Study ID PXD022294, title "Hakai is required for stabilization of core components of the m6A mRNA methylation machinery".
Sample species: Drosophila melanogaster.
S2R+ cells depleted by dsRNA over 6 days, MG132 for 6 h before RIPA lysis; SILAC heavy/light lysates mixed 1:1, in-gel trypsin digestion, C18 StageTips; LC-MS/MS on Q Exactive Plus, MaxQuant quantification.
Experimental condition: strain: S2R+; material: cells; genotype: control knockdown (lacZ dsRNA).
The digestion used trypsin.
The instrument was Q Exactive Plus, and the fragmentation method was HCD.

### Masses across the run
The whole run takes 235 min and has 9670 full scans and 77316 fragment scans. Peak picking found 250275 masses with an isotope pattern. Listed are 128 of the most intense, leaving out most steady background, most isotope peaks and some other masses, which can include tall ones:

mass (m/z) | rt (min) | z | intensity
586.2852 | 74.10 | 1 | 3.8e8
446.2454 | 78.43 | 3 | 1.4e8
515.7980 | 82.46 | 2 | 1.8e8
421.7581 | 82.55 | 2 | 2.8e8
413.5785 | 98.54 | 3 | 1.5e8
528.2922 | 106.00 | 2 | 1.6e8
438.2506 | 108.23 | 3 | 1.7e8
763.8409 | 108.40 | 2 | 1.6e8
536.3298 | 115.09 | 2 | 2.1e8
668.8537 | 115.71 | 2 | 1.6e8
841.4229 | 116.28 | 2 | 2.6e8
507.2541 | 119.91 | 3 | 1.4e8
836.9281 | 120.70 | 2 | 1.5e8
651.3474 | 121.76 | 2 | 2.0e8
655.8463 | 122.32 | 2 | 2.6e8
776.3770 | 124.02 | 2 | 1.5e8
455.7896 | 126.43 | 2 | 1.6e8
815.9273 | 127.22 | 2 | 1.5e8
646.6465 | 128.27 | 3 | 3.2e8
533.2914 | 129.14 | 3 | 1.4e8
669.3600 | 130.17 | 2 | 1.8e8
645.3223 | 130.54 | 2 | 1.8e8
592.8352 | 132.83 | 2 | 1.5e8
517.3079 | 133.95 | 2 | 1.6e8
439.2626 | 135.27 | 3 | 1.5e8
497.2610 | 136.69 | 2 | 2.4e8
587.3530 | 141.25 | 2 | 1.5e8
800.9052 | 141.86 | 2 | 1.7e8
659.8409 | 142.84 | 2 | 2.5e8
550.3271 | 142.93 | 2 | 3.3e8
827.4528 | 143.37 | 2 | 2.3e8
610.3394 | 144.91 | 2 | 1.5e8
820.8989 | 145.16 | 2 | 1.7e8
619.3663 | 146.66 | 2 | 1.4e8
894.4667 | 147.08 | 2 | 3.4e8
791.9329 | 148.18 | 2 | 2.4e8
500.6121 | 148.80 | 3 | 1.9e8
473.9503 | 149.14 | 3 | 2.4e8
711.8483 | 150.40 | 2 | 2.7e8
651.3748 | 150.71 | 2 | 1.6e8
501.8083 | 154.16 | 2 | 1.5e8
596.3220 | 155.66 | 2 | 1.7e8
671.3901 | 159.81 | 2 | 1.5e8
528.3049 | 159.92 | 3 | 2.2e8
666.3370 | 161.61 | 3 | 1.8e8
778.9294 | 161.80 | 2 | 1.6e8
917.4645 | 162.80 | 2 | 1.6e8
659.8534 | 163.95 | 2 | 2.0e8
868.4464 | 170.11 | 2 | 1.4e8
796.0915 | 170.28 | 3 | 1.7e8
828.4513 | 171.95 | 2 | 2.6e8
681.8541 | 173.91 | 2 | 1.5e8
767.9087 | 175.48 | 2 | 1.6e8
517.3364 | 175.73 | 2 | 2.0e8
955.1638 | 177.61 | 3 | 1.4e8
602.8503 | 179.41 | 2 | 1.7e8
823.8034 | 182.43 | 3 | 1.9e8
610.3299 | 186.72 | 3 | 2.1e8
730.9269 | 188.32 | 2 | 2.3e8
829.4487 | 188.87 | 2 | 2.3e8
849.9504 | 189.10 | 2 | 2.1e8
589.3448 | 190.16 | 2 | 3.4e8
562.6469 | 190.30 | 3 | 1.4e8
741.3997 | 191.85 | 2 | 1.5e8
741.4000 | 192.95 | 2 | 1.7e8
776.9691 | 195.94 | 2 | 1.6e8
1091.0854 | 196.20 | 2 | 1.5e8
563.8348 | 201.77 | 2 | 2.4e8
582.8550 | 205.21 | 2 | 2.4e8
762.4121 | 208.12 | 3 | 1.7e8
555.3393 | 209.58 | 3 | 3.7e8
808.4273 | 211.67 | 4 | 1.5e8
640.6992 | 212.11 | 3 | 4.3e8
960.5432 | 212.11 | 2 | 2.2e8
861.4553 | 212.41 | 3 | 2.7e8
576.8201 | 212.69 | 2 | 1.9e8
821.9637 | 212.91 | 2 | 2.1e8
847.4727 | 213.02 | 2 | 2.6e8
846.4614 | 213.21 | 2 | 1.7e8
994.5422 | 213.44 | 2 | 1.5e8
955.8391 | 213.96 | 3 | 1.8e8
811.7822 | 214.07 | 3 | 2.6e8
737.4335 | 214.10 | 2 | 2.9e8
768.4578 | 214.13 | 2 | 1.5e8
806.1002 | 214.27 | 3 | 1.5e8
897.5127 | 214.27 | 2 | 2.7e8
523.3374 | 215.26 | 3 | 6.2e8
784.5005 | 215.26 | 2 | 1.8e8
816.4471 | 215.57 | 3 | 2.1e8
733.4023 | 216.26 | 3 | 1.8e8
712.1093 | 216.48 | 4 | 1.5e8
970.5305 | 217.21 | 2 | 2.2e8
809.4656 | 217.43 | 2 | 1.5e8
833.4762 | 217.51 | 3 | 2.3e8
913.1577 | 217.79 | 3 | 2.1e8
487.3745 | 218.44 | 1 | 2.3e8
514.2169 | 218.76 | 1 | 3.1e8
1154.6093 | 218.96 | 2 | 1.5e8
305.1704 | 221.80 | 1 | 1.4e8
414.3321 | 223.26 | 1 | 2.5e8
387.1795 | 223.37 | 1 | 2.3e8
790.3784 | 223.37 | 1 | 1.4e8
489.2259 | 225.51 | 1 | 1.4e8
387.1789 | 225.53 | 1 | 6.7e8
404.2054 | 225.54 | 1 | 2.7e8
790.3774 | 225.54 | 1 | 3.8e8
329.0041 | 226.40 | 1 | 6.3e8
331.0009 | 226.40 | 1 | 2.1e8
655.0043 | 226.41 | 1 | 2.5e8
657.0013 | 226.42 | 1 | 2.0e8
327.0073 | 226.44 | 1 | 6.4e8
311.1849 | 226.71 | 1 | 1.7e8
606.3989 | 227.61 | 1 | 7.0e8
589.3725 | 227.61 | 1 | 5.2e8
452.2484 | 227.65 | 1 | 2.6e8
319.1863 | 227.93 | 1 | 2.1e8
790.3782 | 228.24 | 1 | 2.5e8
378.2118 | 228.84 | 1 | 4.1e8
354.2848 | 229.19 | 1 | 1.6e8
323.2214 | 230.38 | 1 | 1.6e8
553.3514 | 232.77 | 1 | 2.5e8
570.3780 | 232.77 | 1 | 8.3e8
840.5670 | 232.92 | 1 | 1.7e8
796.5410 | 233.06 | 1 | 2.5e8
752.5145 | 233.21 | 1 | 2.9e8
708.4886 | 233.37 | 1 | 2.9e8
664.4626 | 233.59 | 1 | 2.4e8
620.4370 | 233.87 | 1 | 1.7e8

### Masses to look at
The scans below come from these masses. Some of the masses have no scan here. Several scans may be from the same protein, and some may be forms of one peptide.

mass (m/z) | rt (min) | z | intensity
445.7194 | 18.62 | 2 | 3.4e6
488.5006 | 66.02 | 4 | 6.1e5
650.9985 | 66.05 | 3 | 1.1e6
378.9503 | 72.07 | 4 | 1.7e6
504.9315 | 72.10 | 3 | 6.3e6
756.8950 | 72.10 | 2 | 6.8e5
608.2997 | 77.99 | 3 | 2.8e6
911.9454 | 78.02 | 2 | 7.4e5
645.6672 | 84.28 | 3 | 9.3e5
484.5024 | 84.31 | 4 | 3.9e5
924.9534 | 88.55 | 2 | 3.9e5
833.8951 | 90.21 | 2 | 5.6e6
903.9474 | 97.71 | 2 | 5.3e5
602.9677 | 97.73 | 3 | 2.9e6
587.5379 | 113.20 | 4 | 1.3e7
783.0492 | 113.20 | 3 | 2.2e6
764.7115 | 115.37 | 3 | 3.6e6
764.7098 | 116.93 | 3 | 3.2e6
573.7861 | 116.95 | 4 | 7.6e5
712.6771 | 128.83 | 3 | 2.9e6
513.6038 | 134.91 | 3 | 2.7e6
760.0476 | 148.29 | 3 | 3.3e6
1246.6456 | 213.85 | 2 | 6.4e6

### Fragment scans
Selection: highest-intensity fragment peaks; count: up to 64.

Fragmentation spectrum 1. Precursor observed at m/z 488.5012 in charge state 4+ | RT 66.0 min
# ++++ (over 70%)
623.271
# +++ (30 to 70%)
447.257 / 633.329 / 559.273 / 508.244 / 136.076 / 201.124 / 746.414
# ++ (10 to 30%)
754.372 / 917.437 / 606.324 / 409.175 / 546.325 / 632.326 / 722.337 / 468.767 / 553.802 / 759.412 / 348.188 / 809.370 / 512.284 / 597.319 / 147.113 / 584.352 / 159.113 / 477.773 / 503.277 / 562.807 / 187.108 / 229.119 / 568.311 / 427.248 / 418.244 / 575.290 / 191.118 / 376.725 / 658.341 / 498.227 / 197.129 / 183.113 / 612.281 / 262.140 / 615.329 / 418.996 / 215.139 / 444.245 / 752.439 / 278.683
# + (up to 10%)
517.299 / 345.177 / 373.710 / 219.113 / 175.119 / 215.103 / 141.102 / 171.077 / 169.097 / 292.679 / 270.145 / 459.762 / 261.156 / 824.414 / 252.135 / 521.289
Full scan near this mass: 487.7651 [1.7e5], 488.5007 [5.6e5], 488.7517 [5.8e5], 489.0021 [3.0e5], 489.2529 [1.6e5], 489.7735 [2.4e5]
Top hit: KRGELPATTSTSVDVM[Oxidation]DK
Chance of being right: 0.99
Protein: Eukaryotic translation initiation factor 3 subunit C (eIF3c, A1ZAX1)
Peak labels:
- 147.113: y1
- 252.135: internal-PAT-H2O
- 262.140: y2
- 270.145: internal-PAT
- 292.679: b5 2+
- 345.177: y3-CH4SO
- 376.725: b7 2+
- 409.175: y3
- 418.244: b8-H2O 2+
- 427.248: b8 2+
- 444.245: y4-CH4SO
- 468.767: b9-H2O 2+
- 477.773: b9 2+
- 508.244: y4
- 512.284: b10-H2O 2+
- 521.289: b10 2+
- 559.273: y5-CH4SO
- 562.807: b11-H2O 2+
- 584.352: b5
- 606.324: b12-H2O 2+
- 615.329: b12 2+
- 623.271: y5
- 658.341: y6-CH4SO
- 722.337: y6
- 752.439: b7
- 809.370: y7

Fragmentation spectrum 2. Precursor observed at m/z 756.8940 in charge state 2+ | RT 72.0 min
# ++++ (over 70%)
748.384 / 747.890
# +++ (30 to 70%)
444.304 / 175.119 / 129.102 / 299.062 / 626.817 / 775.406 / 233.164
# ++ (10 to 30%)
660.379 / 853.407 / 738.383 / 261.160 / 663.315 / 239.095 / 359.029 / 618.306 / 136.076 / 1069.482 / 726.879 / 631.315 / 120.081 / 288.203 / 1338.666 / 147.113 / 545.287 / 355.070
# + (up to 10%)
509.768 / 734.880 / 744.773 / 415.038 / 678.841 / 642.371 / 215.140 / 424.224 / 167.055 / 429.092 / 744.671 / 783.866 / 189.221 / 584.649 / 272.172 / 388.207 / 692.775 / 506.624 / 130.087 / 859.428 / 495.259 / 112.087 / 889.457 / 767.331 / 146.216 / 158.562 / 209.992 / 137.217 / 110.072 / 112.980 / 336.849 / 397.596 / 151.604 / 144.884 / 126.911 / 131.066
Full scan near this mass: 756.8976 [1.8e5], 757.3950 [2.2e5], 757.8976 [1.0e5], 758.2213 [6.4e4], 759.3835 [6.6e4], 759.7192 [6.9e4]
Top hit: FIYAKDDTDRIR
Chance of being right: 0.99
Protein: Eukaryotic translation initiation factor 3 subunit C (eIF3c, A1ZAX1)
Peak labels:
- 112.087: R-NH3 immonium
- 120.081: F immonium
- 136.076: Y immonium
- 175.119: y1
- 233.164: a2
- 261.160: b2
- 288.203: y2
- 388.207: y6 2+
- 424.224: b3
- 444.304: y3
- 495.259: b4
- 509.768: y8 2+
- 545.287: y9 2+
- 618.306: y10-NH3 2+
- 626.817: y10 2+
- 642.371: y5-H2O
- 660.379: y5
- 738.383: b6
- 747.890: precursor-H2O 2+
- 748.384: precursor-NH3 2+
- 775.406: y6
- 853.407: b7
- 1069.482: b9
- 1338.666: b11

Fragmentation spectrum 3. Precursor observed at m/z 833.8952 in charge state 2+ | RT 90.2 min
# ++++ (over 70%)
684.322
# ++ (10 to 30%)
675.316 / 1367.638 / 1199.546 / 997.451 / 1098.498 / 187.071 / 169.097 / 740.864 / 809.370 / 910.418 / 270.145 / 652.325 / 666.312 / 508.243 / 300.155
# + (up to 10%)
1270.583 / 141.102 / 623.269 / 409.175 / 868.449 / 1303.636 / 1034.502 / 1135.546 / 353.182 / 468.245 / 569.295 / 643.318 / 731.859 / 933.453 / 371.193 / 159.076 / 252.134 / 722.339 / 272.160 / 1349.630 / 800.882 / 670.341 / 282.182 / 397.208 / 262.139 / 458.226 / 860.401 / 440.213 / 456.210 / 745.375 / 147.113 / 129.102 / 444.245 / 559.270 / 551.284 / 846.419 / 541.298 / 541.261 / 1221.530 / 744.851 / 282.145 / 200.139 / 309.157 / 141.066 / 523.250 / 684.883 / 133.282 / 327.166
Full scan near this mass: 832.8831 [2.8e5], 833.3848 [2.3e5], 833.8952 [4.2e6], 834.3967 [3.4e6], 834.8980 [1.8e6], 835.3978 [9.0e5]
Against scan 1, the neutral mass is about 284.20 Da lighter. Recurring here: that scan's y1, y2, y3, y4, y5, y6 and y7. Moved by the same mass: that scan's b5 to 300.155 (b3 here), b7 to 468.245 (b5 here).
Top hit: GELPATTSTSVDVM[Oxidation]DK
Chance of being right: 0.99
Protein: Eukaryotic translation initiation factor 3 subunit C (eIF3c, A1ZAX1)
Peak labels:
- 129.102: y1-H2O
- 141.102: internal-PA-CO
- 147.113: y1
- 159.076: a2
- 169.097: internal-PA
- 187.071: b2
- 252.134: internal-PAT-H2O
- 262.139: y2
- 270.145: internal-PAT
- 272.160: a3
- 282.145: b3-H2O
- 282.182: internal-LPA
- 300.155: b3
- 371.193: internal-PATT
- 397.208: b4
- 409.175: y3
- 444.245: y4-CH4SO
- 458.226: internal-PATTS
- 468.245: b5
- 508.243: y4
- 541.298: a6
- 551.284: b6-H2O
- 559.270: y5-CH4SO
- 569.295: b6
- 623.269: y5
- 652.325: b7-H2O
- 670.341: b7
- 675.316: y13-H2O 2+
- 684.322: y13 2+
- 722.339: y6
- 731.859: y14-H2O 2+
- 740.864: y14 2+
- 745.375: y7-CH4SO
- 809.370: y7
- 846.419: y8-CH4SO
- 910.418: y8
- 933.453: y9-CH4SO
- 997.451: y9
- 1034.502: y10-CH4SO
- 1098.498: y10
- 1135.546: y11-CH4SO
- 1199.546: y11
- 1270.583: y12
- 1303.636: y13-CH4SO
- 1349.630: y13-H2O
- 1367.638: y13

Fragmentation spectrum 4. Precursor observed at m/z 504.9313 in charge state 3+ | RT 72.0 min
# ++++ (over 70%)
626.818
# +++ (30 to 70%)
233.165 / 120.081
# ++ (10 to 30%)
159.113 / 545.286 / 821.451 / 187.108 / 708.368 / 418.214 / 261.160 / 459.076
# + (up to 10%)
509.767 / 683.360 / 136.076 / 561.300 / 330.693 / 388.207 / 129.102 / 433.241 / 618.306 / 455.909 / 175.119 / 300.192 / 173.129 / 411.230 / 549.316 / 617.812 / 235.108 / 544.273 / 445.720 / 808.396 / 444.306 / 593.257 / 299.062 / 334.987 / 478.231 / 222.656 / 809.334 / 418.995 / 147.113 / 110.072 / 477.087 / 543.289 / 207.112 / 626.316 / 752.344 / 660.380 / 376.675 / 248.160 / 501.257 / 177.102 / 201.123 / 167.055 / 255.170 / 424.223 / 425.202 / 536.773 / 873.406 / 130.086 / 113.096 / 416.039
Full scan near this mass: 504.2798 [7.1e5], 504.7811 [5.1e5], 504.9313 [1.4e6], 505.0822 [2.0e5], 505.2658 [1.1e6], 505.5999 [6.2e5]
Same neutral mass as scan 2, at another charge and at about the same time. Recurring here: scan 2's b3, y1, y3, y5, y6 2+, y8 2+, y9 2+ and y10 2+.
Top hit: FIYAKDDTDRIR
Chance of being right: 0.99
Protein: Eukaryotic translation initiation factor 3 subunit C (eIF3c, A1ZAX1)
Peak labels:
- 120.081: F immonium
- 136.076: Y immonium
- 175.119: y1
- 207.112: internal-YA-CO
- 222.656: y3 2+
- 233.165: a2
- 235.108: internal-YA
- 261.160: b2
- 330.693: y5 2+
- 388.207: y6 2+
- 418.214: y10 3+
- 424.223: b3
- 444.306: y3
- 445.720: y7 2+
- 455.909: y11 3+
- 478.231: internal-YAKD
- 501.257: y8-NH3 2+
- 509.767: y8 2+
- 536.773: y9-NH3 2+
- 545.286: y9 2+
- 617.812: y10-H2O 2+
- 618.306: y10-NH3 2+
- 626.818: y10 2+
- 660.380: y5
- 683.360: y11 2+
- 873.406: y7-NH3
Likely also present: SVLFQGQTK [z=2] - y1 147.113, b2 187.108, y2 248.160, b3 300.192, y4 433.241, y5 561.300, y6 708.368, y7 821.451

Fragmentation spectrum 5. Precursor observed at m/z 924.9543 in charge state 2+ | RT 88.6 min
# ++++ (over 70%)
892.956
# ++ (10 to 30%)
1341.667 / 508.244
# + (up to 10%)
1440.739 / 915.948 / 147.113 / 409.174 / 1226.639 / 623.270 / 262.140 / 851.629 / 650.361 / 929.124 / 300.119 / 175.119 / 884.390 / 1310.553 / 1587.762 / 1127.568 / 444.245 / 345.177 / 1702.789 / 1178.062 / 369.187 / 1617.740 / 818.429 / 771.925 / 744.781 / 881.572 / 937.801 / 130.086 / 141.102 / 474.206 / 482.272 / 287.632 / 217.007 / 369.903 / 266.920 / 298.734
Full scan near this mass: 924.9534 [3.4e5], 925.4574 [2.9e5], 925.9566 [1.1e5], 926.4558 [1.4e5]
Relative to scan 1, this peptide measures about 102.08 Da lighter. Recurring here: that scan's y1, y2, y3, y4 and y5. Moved by the same mass: scan 1's b5 to 482.272 (b4 here), b7 to 650.361 (b6 here).
Top hit: [Delta:H(2)C(2)]-RGELPATTSTSVDVM[Oxidation]DK
Chance of being right: 0.65
Protein: Eukaryotic translation initiation factor 3 subunit C (eIF3c, A1ZAX1), if the peptide is right
Peak labels:
- 130.086: y1-NH3
- 147.113: y1
- 262.140: y2
- 345.177: y3-CH4SO
- 369.187: b3
- 409.174: y3
- 444.245: y4-CH4SO
- 482.272: b4
- 508.244: y4
- 623.270: y5
- 650.361: b6
- 892.956: precursor-CH4SO 2+
- 915.948: precursor-H2O 2+
- 1127.568: b11
- 1226.639: b12
- 1341.667: b13
- 1440.739: b14
- 1587.762: b15
- 1702.789: b16

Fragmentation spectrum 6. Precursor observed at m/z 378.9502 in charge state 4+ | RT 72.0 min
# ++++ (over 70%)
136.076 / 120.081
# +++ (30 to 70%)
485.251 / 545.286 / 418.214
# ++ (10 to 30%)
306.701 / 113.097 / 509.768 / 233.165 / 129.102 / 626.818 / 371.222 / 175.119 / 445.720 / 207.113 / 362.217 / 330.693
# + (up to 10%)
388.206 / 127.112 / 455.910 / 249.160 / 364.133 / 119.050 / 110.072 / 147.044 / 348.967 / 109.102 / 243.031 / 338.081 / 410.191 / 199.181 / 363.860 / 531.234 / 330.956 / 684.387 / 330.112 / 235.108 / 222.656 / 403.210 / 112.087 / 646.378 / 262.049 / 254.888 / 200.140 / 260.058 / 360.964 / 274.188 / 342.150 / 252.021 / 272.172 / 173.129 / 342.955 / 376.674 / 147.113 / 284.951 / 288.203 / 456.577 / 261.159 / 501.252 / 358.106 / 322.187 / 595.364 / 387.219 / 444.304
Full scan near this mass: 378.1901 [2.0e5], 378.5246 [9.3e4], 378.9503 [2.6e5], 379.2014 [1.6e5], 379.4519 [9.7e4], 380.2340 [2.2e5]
The same neutral mass as scan 4, at another charge and at about the same time. Recurring here: that scan's y5 2+, y6 2+, y7 2+, y8 2+, y9 2+, y10 2+, y10 3+ and y11 3+.
Top hit: FIYAKDDTDRIR
Chance of being right: 0.99
Protein: Eukaryotic translation initiation factor 3 subunit C (eIF3c, A1ZAX1)
Peak labels:
- 112.087: R-NH3 immonium
- 120.081: F immonium
- 136.076: Y immonium
- 175.119: y1
- 200.140: internal-AK
- 207.113: internal-YA-CO
- 222.656: y3 2+
- 233.165: a2
- 235.108: internal-YA
- 261.159: b2
- 288.203: y2
- 330.693: y5 2+
- 363.860: y9 3+
- 388.206: y6 2+
- 418.214: y10 3+
- 444.304: y3
- 445.720: y7 2+
- 455.910: y11 3+
- 501.252: y8-NH3 2+
- 509.768: y8 2+
- 545.286: y9 2+
- 626.818: y10 2+

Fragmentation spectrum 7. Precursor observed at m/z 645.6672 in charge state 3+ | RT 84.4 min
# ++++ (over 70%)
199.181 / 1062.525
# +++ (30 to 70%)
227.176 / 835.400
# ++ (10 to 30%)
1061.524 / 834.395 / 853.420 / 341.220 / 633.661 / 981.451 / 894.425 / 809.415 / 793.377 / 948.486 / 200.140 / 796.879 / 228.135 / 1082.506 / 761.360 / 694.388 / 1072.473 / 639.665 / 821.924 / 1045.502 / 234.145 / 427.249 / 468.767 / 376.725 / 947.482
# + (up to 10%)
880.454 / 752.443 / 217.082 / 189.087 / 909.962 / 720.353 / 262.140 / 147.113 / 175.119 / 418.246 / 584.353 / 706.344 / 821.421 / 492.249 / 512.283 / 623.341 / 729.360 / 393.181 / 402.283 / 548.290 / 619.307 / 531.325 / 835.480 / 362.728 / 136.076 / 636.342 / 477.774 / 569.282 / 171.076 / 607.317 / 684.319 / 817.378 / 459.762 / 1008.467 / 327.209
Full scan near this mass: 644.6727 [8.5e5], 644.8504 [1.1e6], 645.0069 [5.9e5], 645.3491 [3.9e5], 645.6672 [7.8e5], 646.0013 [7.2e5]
Against scan 1, the neutral mass is about 16.00 Da lighter. The peaks in common include scan 1's b5, b7, b7 2+, b8 2+, b9 2+, y1 and y2. Shifted by that mass: scan 1's y3 to 393.181, y4 to 492.249, y6 to 706.344, y7 to 793.377.
Top hit: KRGELPATTSTSVDVMDK
Chance of being right: 0.99
Protein: Eukaryotic translation initiation factor 3 subunit C (eIF3c, A1ZAX1)
Peak labels:
- 147.113: y1
- 262.140: y2
- 376.725: b7 2+
- 393.181: y3
- 418.246: b8-H2O 2+
- 427.249: b8 2+
- 468.767: b9-H2O 2+
- 477.774: b9 2+
- 492.249: y4
- 512.283: b10-H2O 2+
- 584.353: b5
- 639.665: precursor-H2O 3+
- 706.344: y6
- 752.443: b7
- 793.377: y7
- 835.480: b8-H2O
- 894.425: y8
- 981.451: y9
- 1082.506: y10
Likely also present: IININTNSGVDK [z=2] - b2 227.176, b3 341.220, y6 619.307, y7 720.353, y8 834.395, y9 947.482, y10 1061.524

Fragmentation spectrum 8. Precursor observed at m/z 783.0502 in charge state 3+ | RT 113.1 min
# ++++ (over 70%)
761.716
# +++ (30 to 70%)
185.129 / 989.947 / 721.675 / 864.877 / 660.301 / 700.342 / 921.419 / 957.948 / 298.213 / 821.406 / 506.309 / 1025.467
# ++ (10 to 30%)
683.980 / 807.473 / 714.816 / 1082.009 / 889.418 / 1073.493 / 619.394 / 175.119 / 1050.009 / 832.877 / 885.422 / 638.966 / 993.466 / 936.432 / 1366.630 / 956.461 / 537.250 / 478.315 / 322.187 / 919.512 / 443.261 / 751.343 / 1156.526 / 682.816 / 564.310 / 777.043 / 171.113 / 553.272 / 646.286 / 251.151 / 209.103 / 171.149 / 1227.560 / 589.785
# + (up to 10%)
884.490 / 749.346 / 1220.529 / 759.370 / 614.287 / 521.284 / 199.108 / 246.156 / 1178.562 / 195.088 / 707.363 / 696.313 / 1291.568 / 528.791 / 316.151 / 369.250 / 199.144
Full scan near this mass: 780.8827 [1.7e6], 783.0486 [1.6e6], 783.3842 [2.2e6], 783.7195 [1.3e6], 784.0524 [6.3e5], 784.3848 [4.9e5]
Top hit: AILAHIYHHAM[Oxidation]HDNWFQAR
Chance of being right: 0.99
Protein: Eukaryotic translation initiation factor 3 subunit C (eIF3c, A1ZAX1)
Peak labels:
- 175.119: y1
- 185.129: b2
- 209.103: internal-AH
- 246.156: y2
- 251.151: internal-HI
- 298.213: b3
- 322.187: internal-LAH
- 369.250: b4
- 478.315: a5
- 506.309: b5
- 521.284: y4
- 528.791: b9 2+
- 537.250: y8 2+
- 564.310: b10 2+
- 614.287: y10-CH4SO 2+
- 619.394: b6
- 646.286: y10 2+
- 682.816: y11-CH4SO 2+
- 683.980: y16 3+
- 707.363: y5
- 714.816: y11 2+
- 721.675: y17 3+
- 759.370: y18 3+
- 761.716: precursor-CH4SO 3+
- 777.043: precursor-H2O 3+
- 821.406: y6
- 832.877: y13-CH4SO 2+
- 864.877: y13 2+
- 889.418: y14-CH4SO 2+
- 919.512: b8
- 921.419: y14 2+
- 936.432: y7
- 957.948: y15-CH4SO 2+
- 989.947: y15 2+
- 993.466: y16-CH4SO 2+
- 1025.467: y16 2+
- 1050.009: y17-CH4SO 2+
- 1073.493: y8
- 1082.009: y17 2+
- 1156.526: y9-CH4SO
- 1220.529: y9
- 1227.560: y10-CH4SO
- 1291.568: y10

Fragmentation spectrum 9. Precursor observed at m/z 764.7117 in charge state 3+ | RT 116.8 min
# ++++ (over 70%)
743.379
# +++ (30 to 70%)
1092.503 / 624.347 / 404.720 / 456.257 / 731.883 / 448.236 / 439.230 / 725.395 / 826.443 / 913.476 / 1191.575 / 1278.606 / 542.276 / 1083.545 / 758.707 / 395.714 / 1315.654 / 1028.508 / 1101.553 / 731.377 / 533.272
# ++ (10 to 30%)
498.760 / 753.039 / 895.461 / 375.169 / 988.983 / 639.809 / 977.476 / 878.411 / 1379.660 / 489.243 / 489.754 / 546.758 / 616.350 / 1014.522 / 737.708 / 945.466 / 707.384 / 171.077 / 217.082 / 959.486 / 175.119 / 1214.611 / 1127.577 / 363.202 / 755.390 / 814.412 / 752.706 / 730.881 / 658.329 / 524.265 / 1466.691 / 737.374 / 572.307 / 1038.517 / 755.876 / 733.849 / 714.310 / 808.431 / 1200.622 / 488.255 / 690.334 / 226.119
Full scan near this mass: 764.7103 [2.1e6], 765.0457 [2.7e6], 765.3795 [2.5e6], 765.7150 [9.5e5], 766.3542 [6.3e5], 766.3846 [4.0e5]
Top hit: RGELPATTSTSVDVM[Oxidation]DKLC[Nethylmaleimide]K
Chance of being right: 0.99
Protein: Eukaryotic translation initiation factor 3 subunit C (eIF3c, A1ZAX1)
Peak labels:
- 363.202: b7 2+
- 375.169: y2
- 404.720: b8-H2O 2+
- 439.230: b4-NH3
- 448.236: b9-H2O 2+
- 456.257: b4
- 488.255: y3
- 489.243: y7 2+
- 498.760: b10-H2O 2+
- 542.276: b11-H2O 2+
- 546.758: y8 2+
- 616.350: y4
- 624.347: b6
- 639.809: y10 2+
- 658.329: b13 2+
- 690.334: y11 2+
- 707.384: b7-H2O
- 725.395: b7
- 731.377: y5
- 733.849: y12 2+
- 743.379: precursor-CH4SO 3+
- 758.707: precursor-H2O 3+
- 808.431: b8-H2O
- 814.412: y6-CH4SO
- 826.443: b8
- 878.411: y6
- 895.461: b9-H2O
- 913.476: b9
- 959.486: b18 2+
- 977.476: y7
- 1014.522: b10
- 1028.508: y8-CH4SO
- 1083.545: b11-H2O
- 1092.503: y8
- 1101.553: b11
- 1127.577: y9-CH4SO
- 1191.575: y9
- 1200.622: b12
- 1214.611: y10-CH4SO
- 1278.606: y10
- 1315.654: b13
- 1379.660: y11
- 1466.691: y12

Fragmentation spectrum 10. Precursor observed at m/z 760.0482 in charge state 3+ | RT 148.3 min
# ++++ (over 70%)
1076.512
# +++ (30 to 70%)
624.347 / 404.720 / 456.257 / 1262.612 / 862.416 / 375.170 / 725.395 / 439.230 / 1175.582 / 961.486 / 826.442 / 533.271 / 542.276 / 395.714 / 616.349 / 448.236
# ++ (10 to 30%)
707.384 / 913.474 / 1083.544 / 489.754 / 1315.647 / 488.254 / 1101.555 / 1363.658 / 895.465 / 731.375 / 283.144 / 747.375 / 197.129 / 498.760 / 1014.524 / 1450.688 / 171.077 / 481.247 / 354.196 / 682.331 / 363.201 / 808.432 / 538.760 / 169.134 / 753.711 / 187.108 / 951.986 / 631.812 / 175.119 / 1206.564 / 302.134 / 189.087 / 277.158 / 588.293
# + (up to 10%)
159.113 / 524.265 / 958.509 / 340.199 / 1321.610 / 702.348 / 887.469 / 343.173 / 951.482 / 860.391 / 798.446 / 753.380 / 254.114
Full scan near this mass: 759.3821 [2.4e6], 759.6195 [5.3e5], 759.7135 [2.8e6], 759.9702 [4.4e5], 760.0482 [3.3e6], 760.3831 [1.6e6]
Top hit: RGELPATTSTSVDVMDKLC[Nethylmaleimide]K via the M+2 peak
Chance of being right: 0.99
Protein: Eukaryotic translation initiation factor 3 subunit C (eIF3c, A1ZAX1)
Peak labels:
- 159.113: internal-SV-CO
- 171.077: internal-TS-H2O
- 187.108: internal-SV
- 189.087: internal-TS
- 277.158: b5 2+
- 302.134: internal-SVD
- 343.173: b3
- 354.196: b7-H2O 2+
- 363.201: b7 2+
- 375.170: y2
- 404.720: b8-H2O 2+
- 439.230: b4-NH3
- 448.236: b9-H2O 2+
- 456.257: b4
- 481.247: y7 2+
- 488.254: y3
- 498.760: b10-H2O 2+
- 538.760: y8 2+
- 542.276: b11-H2O 2+
- 588.293: y9 2+
- 616.349: y4
- 624.347: b6
- 631.812: y10 2+
- 682.331: y11 2+
- 707.384: b7-H2O
- 725.395: b7
- 731.375: y5
- 753.380: precursor-H2O 3+
- 753.711: precursor-NH3 3+
- 798.446: a8
- 808.432: b8-H2O
- 826.442: b8
- 862.416: y6
- 895.465: b9-H2O
- 913.474: b9
- 951.482: b18 2+
- 951.986: b18 2+ isotope
- 961.486: y7
- 1014.524: b10
- 1076.512: y8
- 1083.544: b11-H2O
- 1101.555: b11
- 1175.582: y9
- 1262.612: y10
- 1315.647: b13
- 1363.658: y11
- 1450.688: y12

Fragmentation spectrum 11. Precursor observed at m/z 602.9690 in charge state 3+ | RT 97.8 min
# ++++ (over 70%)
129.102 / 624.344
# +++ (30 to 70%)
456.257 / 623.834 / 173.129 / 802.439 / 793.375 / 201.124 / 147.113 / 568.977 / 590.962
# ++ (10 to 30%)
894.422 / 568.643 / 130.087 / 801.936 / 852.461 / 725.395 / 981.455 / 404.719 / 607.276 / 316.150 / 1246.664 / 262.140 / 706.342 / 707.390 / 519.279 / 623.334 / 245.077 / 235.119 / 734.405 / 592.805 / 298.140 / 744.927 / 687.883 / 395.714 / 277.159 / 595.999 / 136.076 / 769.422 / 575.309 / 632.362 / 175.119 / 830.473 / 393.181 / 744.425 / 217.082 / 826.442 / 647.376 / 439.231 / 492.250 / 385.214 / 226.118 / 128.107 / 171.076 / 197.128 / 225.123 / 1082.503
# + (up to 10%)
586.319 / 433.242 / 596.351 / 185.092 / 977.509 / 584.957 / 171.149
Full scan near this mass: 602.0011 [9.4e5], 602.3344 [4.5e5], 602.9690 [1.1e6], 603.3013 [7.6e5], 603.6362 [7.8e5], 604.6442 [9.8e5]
Compared with scan 7, this peptide measures about 128.09 Da lighter. Shared peaks include scan 7's y2, y3, y4, y6, y7, y8, y9 and y10. Shifted by that mass: that scan's b5 to 456.257 (b4 here), b7 to 624.344 (b6 here).
Top hit: RGELPATTSTSVDVMDK
Chance of being right: 0.99
Protein: Eukaryotic translation initiation factor 3 subunit C (eIF3c, A1ZAX1)
Peak labels:
- 129.102: y1-H2O
- 130.087: y1-NH3
- 147.113: y1
- 262.140: y2
- 277.159: b5 2+
- 393.181: y3
- 404.719: b8-H2O 2+
- 439.231: b4-NH3
- 456.257: b4
- 492.250: y4
- 596.351: a6
- 607.276: y5
- 624.344: b6
- 706.342: y6
- 707.390: b7-H2O
- 725.395: b7
- 793.375: y7
- 826.442: b8
- 894.422: y8
- 981.455: y9
- 1082.503: y10

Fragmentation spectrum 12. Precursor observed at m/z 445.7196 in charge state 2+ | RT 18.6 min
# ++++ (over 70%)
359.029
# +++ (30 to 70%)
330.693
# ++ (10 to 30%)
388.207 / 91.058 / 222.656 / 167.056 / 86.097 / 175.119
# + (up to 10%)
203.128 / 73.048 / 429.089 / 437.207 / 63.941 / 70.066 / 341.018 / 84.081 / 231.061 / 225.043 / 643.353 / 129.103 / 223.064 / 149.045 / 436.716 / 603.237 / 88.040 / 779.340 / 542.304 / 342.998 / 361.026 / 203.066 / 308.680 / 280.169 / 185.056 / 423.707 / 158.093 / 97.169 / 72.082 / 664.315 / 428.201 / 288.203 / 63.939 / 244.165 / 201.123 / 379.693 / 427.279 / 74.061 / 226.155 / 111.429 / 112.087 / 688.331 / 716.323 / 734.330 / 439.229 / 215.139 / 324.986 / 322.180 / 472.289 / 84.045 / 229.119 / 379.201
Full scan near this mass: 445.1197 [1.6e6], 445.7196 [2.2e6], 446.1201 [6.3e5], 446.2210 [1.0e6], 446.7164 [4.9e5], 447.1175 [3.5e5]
Against scan 6, this peptide measures about 622.35 Da lighter. The peaks in common include scan 6's y1, y2, y5 2+ and y6 2+.
Top hit: DDTDRIR
Chance of being right: 0.80
Protein: Eukaryotic translation initiation factor 3 subunit C (eIF3c, A1ZAX1), if the peptide is right
Peak labels:
- 74.061: T immonium
- 86.097: L/I immonium
- 88.040: a1
- 112.087: R-NH3 immonium
- 158.093: y1-NH3
- 175.119: y1
- 203.066: a2
- 231.061: b2
- 280.169: y4 2+
- 288.203: y2
- 322.180: y5-NH3 2+
- 330.693: y5 2+
- 379.201: y6-H2O 2+
- 379.693: y6-NH3 2+
- 388.207: y6 2+
- 427.279: y3-NH3
- 436.716: precursor-H2O 2+
- 437.207: precursor-NH3 2+
- 542.304: y4-NH3
- 603.237: b5
- 643.353: y5-NH3
- 688.331: a6
- 716.323: b6

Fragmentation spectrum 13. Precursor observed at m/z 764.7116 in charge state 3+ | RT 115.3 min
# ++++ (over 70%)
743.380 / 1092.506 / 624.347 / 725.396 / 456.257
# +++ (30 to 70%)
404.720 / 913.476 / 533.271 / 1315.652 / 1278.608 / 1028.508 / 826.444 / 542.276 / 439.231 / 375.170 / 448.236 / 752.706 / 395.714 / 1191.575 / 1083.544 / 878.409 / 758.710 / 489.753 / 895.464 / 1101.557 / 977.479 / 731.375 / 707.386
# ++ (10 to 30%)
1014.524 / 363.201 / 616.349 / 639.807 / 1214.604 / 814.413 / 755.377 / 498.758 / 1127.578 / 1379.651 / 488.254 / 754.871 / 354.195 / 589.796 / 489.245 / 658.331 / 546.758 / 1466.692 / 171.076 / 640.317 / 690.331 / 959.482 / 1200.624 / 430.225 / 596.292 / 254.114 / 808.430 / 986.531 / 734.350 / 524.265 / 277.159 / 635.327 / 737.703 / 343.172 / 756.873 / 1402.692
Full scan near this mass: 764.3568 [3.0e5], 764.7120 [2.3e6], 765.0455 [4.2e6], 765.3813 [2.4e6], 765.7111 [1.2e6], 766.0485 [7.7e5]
The same precursor as scan 9. Recurring here: that scan's y8, y8 2+, y9, y10, y10 2+, y11, y11 2+ and y12.
Top hit: RGELPATTSTSVDVM[Oxidation]DKLC[Nethylmaleimide]K
Chance of being right: 0.99
Protein: Eukaryotic translation initiation factor 3 subunit C (eIF3c, A1ZAX1)
Peak labels:
- 277.159: b5 2+
- 343.172: b3
- 354.195: b7-H2O 2+
- 363.201: b7 2+
- 375.170: y2
- 404.720: b8-H2O 2+
- 439.231: b4-NH3
- 448.236: b9-H2O 2+
- 456.257: b4
- 488.254: y3
- 489.245: y7 2+
- 498.758: b10-H2O 2+
- 542.276: b11-H2O 2+
- 546.758: y8 2+
- 596.292: y9 2+
- 616.349: y4
- 624.347: b6
- 639.807: y10 2+
- 658.331: b13 2+
- 690.331: y11 2+
- 707.386: b7-H2O
- 725.396: b7
- 731.375: y5
- 743.380: precursor-CH4SO 3+
- 758.710: precursor-H2O 3+
- 808.430: b8-H2O
- 814.413: y6-CH4SO
- 826.444: b8
- 878.409: y6
- 895.464: b9-H2O
- 913.476: b9
- 959.482: b18 2+
- 977.479: y7
- 986.531: a10
- 1014.524: b10
- 1028.508: y8-CH4SO
- 1083.544: b11-H2O
- 1092.506: y8
- 1101.557: b11
- 1127.578: y9-CH4SO
- 1191.575: y9
- 1200.624: b12
- 1214.604: y10-CH4SO
- 1278.608: y10
- 1315.652: b13
- 1379.651: y11
- 1402.692: y12-CH4SO
- 1466.692: y12

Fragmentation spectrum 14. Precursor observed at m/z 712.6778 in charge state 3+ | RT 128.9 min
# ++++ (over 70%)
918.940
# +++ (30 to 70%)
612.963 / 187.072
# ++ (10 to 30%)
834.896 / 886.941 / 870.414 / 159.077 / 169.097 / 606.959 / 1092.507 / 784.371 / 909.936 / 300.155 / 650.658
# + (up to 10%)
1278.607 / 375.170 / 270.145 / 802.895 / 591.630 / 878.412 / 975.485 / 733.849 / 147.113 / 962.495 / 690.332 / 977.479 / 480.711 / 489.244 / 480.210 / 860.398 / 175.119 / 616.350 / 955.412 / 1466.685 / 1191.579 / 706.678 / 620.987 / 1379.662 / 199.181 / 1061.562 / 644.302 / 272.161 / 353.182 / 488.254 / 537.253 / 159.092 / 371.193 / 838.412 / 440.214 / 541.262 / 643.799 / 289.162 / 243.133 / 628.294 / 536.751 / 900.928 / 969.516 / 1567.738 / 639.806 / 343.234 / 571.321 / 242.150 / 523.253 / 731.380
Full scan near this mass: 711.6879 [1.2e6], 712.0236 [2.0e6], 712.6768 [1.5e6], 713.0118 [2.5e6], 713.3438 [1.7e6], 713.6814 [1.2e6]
Relative to scan 13, this peptide measures about 156.10 Da lighter. Recurring here: scan 13's y7 2+, y8, y9, y10, y10 2+, y11, y11 2+ and y12. Shifted by that mass: scan 13's b3 to 187.072 (b2 here), b4 to 300.155 (b3 here).
Top hit: GELPATTSTSVDVM[Oxidation]DKLC[Nethylmaleimide]K
Chance of being right: 0.99
Protein: Eukaryotic translation initiation factor 3 subunit C (eIF3c, A1ZAX1)
Peak labels:
- 147.113: y1
- 159.077: a2
- 169.097: internal-PA
- 187.072: b2
- 243.133: internal-EL
- 270.145: internal-PAT
- 272.161: a3
- 300.155: b3
- 371.193: internal-PATT
- 375.170: y2
- 488.254: y3
- 489.244: y7 2+
- 612.963: y16 3+
- 616.350: y4
- 639.806: y10 2+
- 650.658: y17 3+
- 690.332: y11 2+
- 706.678: precursor-H2O 3+
- 731.380: y5
- 733.849: y12 2+
- 784.371: y13 2+
- 802.895: y14-CH4SO 2+
- 834.896: y14 2+
- 838.412: y15-CH4SO 2+
- 860.398: y6-H2O
- 870.414: y15 2+
- 878.412: y6
- 886.941: y16-CH4SO 2+
- 909.936: y16-H2O 2+
- 918.940: y16 2+
- 975.485: y17 2+
- 977.479: y7
- 1092.507: y8
- 1191.579: y9
- 1278.607: y10
- 1379.662: y11
- 1466.685: y12
- 1567.738: y13
Likely also present: WSHENPAHLVDIYGGNPVK [z=3] - y3 343.234, y6 571.321, y9 962.495, y10 1061.562

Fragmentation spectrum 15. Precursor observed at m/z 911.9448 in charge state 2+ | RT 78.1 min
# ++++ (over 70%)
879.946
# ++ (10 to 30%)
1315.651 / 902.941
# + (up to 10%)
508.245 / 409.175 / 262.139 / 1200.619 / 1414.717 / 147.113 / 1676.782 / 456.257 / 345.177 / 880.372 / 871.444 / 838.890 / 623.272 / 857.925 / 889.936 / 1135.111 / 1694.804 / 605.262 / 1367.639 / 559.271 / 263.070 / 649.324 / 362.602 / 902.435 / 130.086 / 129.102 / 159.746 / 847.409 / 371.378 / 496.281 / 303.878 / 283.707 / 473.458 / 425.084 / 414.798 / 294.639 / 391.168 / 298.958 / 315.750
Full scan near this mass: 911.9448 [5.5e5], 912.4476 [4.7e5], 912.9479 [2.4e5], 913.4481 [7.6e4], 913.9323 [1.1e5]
Against scan 11, the neutral mass is about 15.99 Da heavier. Recurring here: that scan's b4, y1 and y2. Moved by the same mass: scan 11's y3 to 409.175, y4 to 508.245, y5 to 623.272.
Top hit: RGELPATTSTSVDVM[Oxidation]DK
Chance of being right: 0.90
Protein: Eukaryotic translation initiation factor 3 subunit C (eIF3c, A1ZAX1)
Peak labels:
- 129.102: y1-H2O
- 130.086: y1-NH3
- 147.113: y1
- 262.139: y2
- 345.177: y3-CH4SO
- 391.168: y3-H2O
- 409.175: y3
- 456.257: b4
- 508.245: y4
- 559.271: y5-CH4SO
- 605.262: y5-H2O
- 623.272: y5
- 649.324: b13-H2O 2+
- 838.890: b16 2+
- 879.946: precursor-CH4SO 2+
- 902.941: precursor-H2O 2+
- 1200.619: b12
- 1315.651: b13
- 1367.639: y13
- 1414.717: b14
- 1676.782: b16

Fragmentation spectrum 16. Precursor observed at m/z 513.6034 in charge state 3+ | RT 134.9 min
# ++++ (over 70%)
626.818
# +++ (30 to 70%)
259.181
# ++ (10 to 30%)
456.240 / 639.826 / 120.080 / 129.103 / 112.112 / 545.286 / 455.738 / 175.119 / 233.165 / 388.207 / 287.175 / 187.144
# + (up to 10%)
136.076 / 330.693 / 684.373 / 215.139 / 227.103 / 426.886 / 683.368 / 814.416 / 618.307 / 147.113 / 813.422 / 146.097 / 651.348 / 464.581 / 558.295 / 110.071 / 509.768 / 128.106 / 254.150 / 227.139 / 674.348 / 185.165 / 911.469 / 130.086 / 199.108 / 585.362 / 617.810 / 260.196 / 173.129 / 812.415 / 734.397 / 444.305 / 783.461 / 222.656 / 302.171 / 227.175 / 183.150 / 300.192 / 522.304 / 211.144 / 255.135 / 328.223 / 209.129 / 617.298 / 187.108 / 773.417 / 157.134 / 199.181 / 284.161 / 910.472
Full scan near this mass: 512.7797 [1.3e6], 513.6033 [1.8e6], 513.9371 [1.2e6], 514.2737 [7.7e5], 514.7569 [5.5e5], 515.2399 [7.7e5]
Compared with scan 2, the neutral mass is about 26.01 Da heavier. The peaks in common include that scan's y1, y3, y6 2+, y8 2+, y9 2+ and y10 2+. Shifted by that mass: that scan's b2 to 287.175.
Top hit: [Delta:H(2)C(2)]-FIYAKDDTDRIR
Chance of being right: 0.85
Protein: Eukaryotic translation initiation factor 3 subunit C (eIF3c, A1ZAX1)
Peak labels:
- 120.080: F immonium
- 136.076: Y immonium
- 146.097: a1
- 175.119: y1
- 222.656: y3 2+
- 259.181: a2
- 287.175: b2
- 330.693: y5 2+
- 388.207: y6 2+
- 444.305: y3
- 509.768: y8 2+
- 545.286: y9 2+
- 617.298: b10-H2O 2+
- 617.810: y10-H2O 2+
- 618.307: y10-NH3 2+
- 626.818: y10 2+

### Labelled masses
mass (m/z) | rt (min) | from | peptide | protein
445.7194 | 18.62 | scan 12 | DDTDRIR (uncertain) | eIF3c, if the peptide is right
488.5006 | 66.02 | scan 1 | KRGELPATTSTSVDVM[Oxidation]DK | eIF3c
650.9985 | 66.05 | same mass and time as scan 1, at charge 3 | KRGELPATTSTSVDVM[Oxidation]DK | eIF3c
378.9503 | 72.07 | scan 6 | FIYAKDDTDRIR | eIF3c
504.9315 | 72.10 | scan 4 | FIYAKDDTDRIR | eIF3c
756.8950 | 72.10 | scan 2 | FIYAKDDTDRIR | eIF3c
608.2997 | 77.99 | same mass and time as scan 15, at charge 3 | RGELPATTSTSVDVM[Oxidation]DK | eIF3c
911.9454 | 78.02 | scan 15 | RGELPATTSTSVDVM[Oxidation]DK | eIF3c
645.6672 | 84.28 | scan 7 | KRGELPATTSTSVDVMDK | eIF3c
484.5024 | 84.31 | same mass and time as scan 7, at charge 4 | KRGELPATTSTSVDVMDK | eIF3c
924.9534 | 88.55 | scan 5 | [Delta:H(2)C(2)]-RGELPATTSTSVDVM[Oxidation]DK (uncertain) | eIF3c, if the peptide is right
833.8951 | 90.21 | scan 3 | GELPATTSTSVDVM[Oxidation]DK | eIF3c
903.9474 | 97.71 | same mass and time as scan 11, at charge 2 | RGELPATTSTSVDVMDK | eIF3c
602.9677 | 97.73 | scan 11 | RGELPATTSTSVDVMDK | eIF3c
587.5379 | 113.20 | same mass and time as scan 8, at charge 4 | AILAHIYHHAM[Oxidation]HDNWFQAR | eIF3c
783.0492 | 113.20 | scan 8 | AILAHIYHHAM[Oxidation]HDNWFQAR | eIF3c
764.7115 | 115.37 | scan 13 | RGELPATTSTSVDVM[Oxidation]DKLC[Nethylmaleimide]K | eIF3c
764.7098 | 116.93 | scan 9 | RGELPATTSTSVDVM[Oxidation]DKLC[Nethylmaleimide]K | eIF3c
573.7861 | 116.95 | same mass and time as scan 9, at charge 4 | RGELPATTSTSVDVM[Oxidation]DKLC[Nethylmaleimide]K | eIF3c
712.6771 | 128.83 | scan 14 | GELPATTSTSVDVM[Oxidation]DKLC[Nethylmaleimide]K | eIF3c
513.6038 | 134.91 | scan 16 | [Delta:H(2)C(2)]-FIYAKDDTDRIR | eIF3c
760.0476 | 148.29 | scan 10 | RGELPATTSTSVDVMDKLC[Nethylmaleimide]K via the M+2 peak | eIF3c
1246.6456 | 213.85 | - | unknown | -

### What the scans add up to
- Scans 1, 2, 3, 4, 6, 7, 8, 9, 10, 11, 13, 14, 15 and 16: 7 peptides of Eukaryotic translation initiation factor 3 subunit C (eIF3c, A1ZAX1). These scans cover residues 499-531 and 534-552 of its 910 residues. Scans 5 and 12 may belong here too.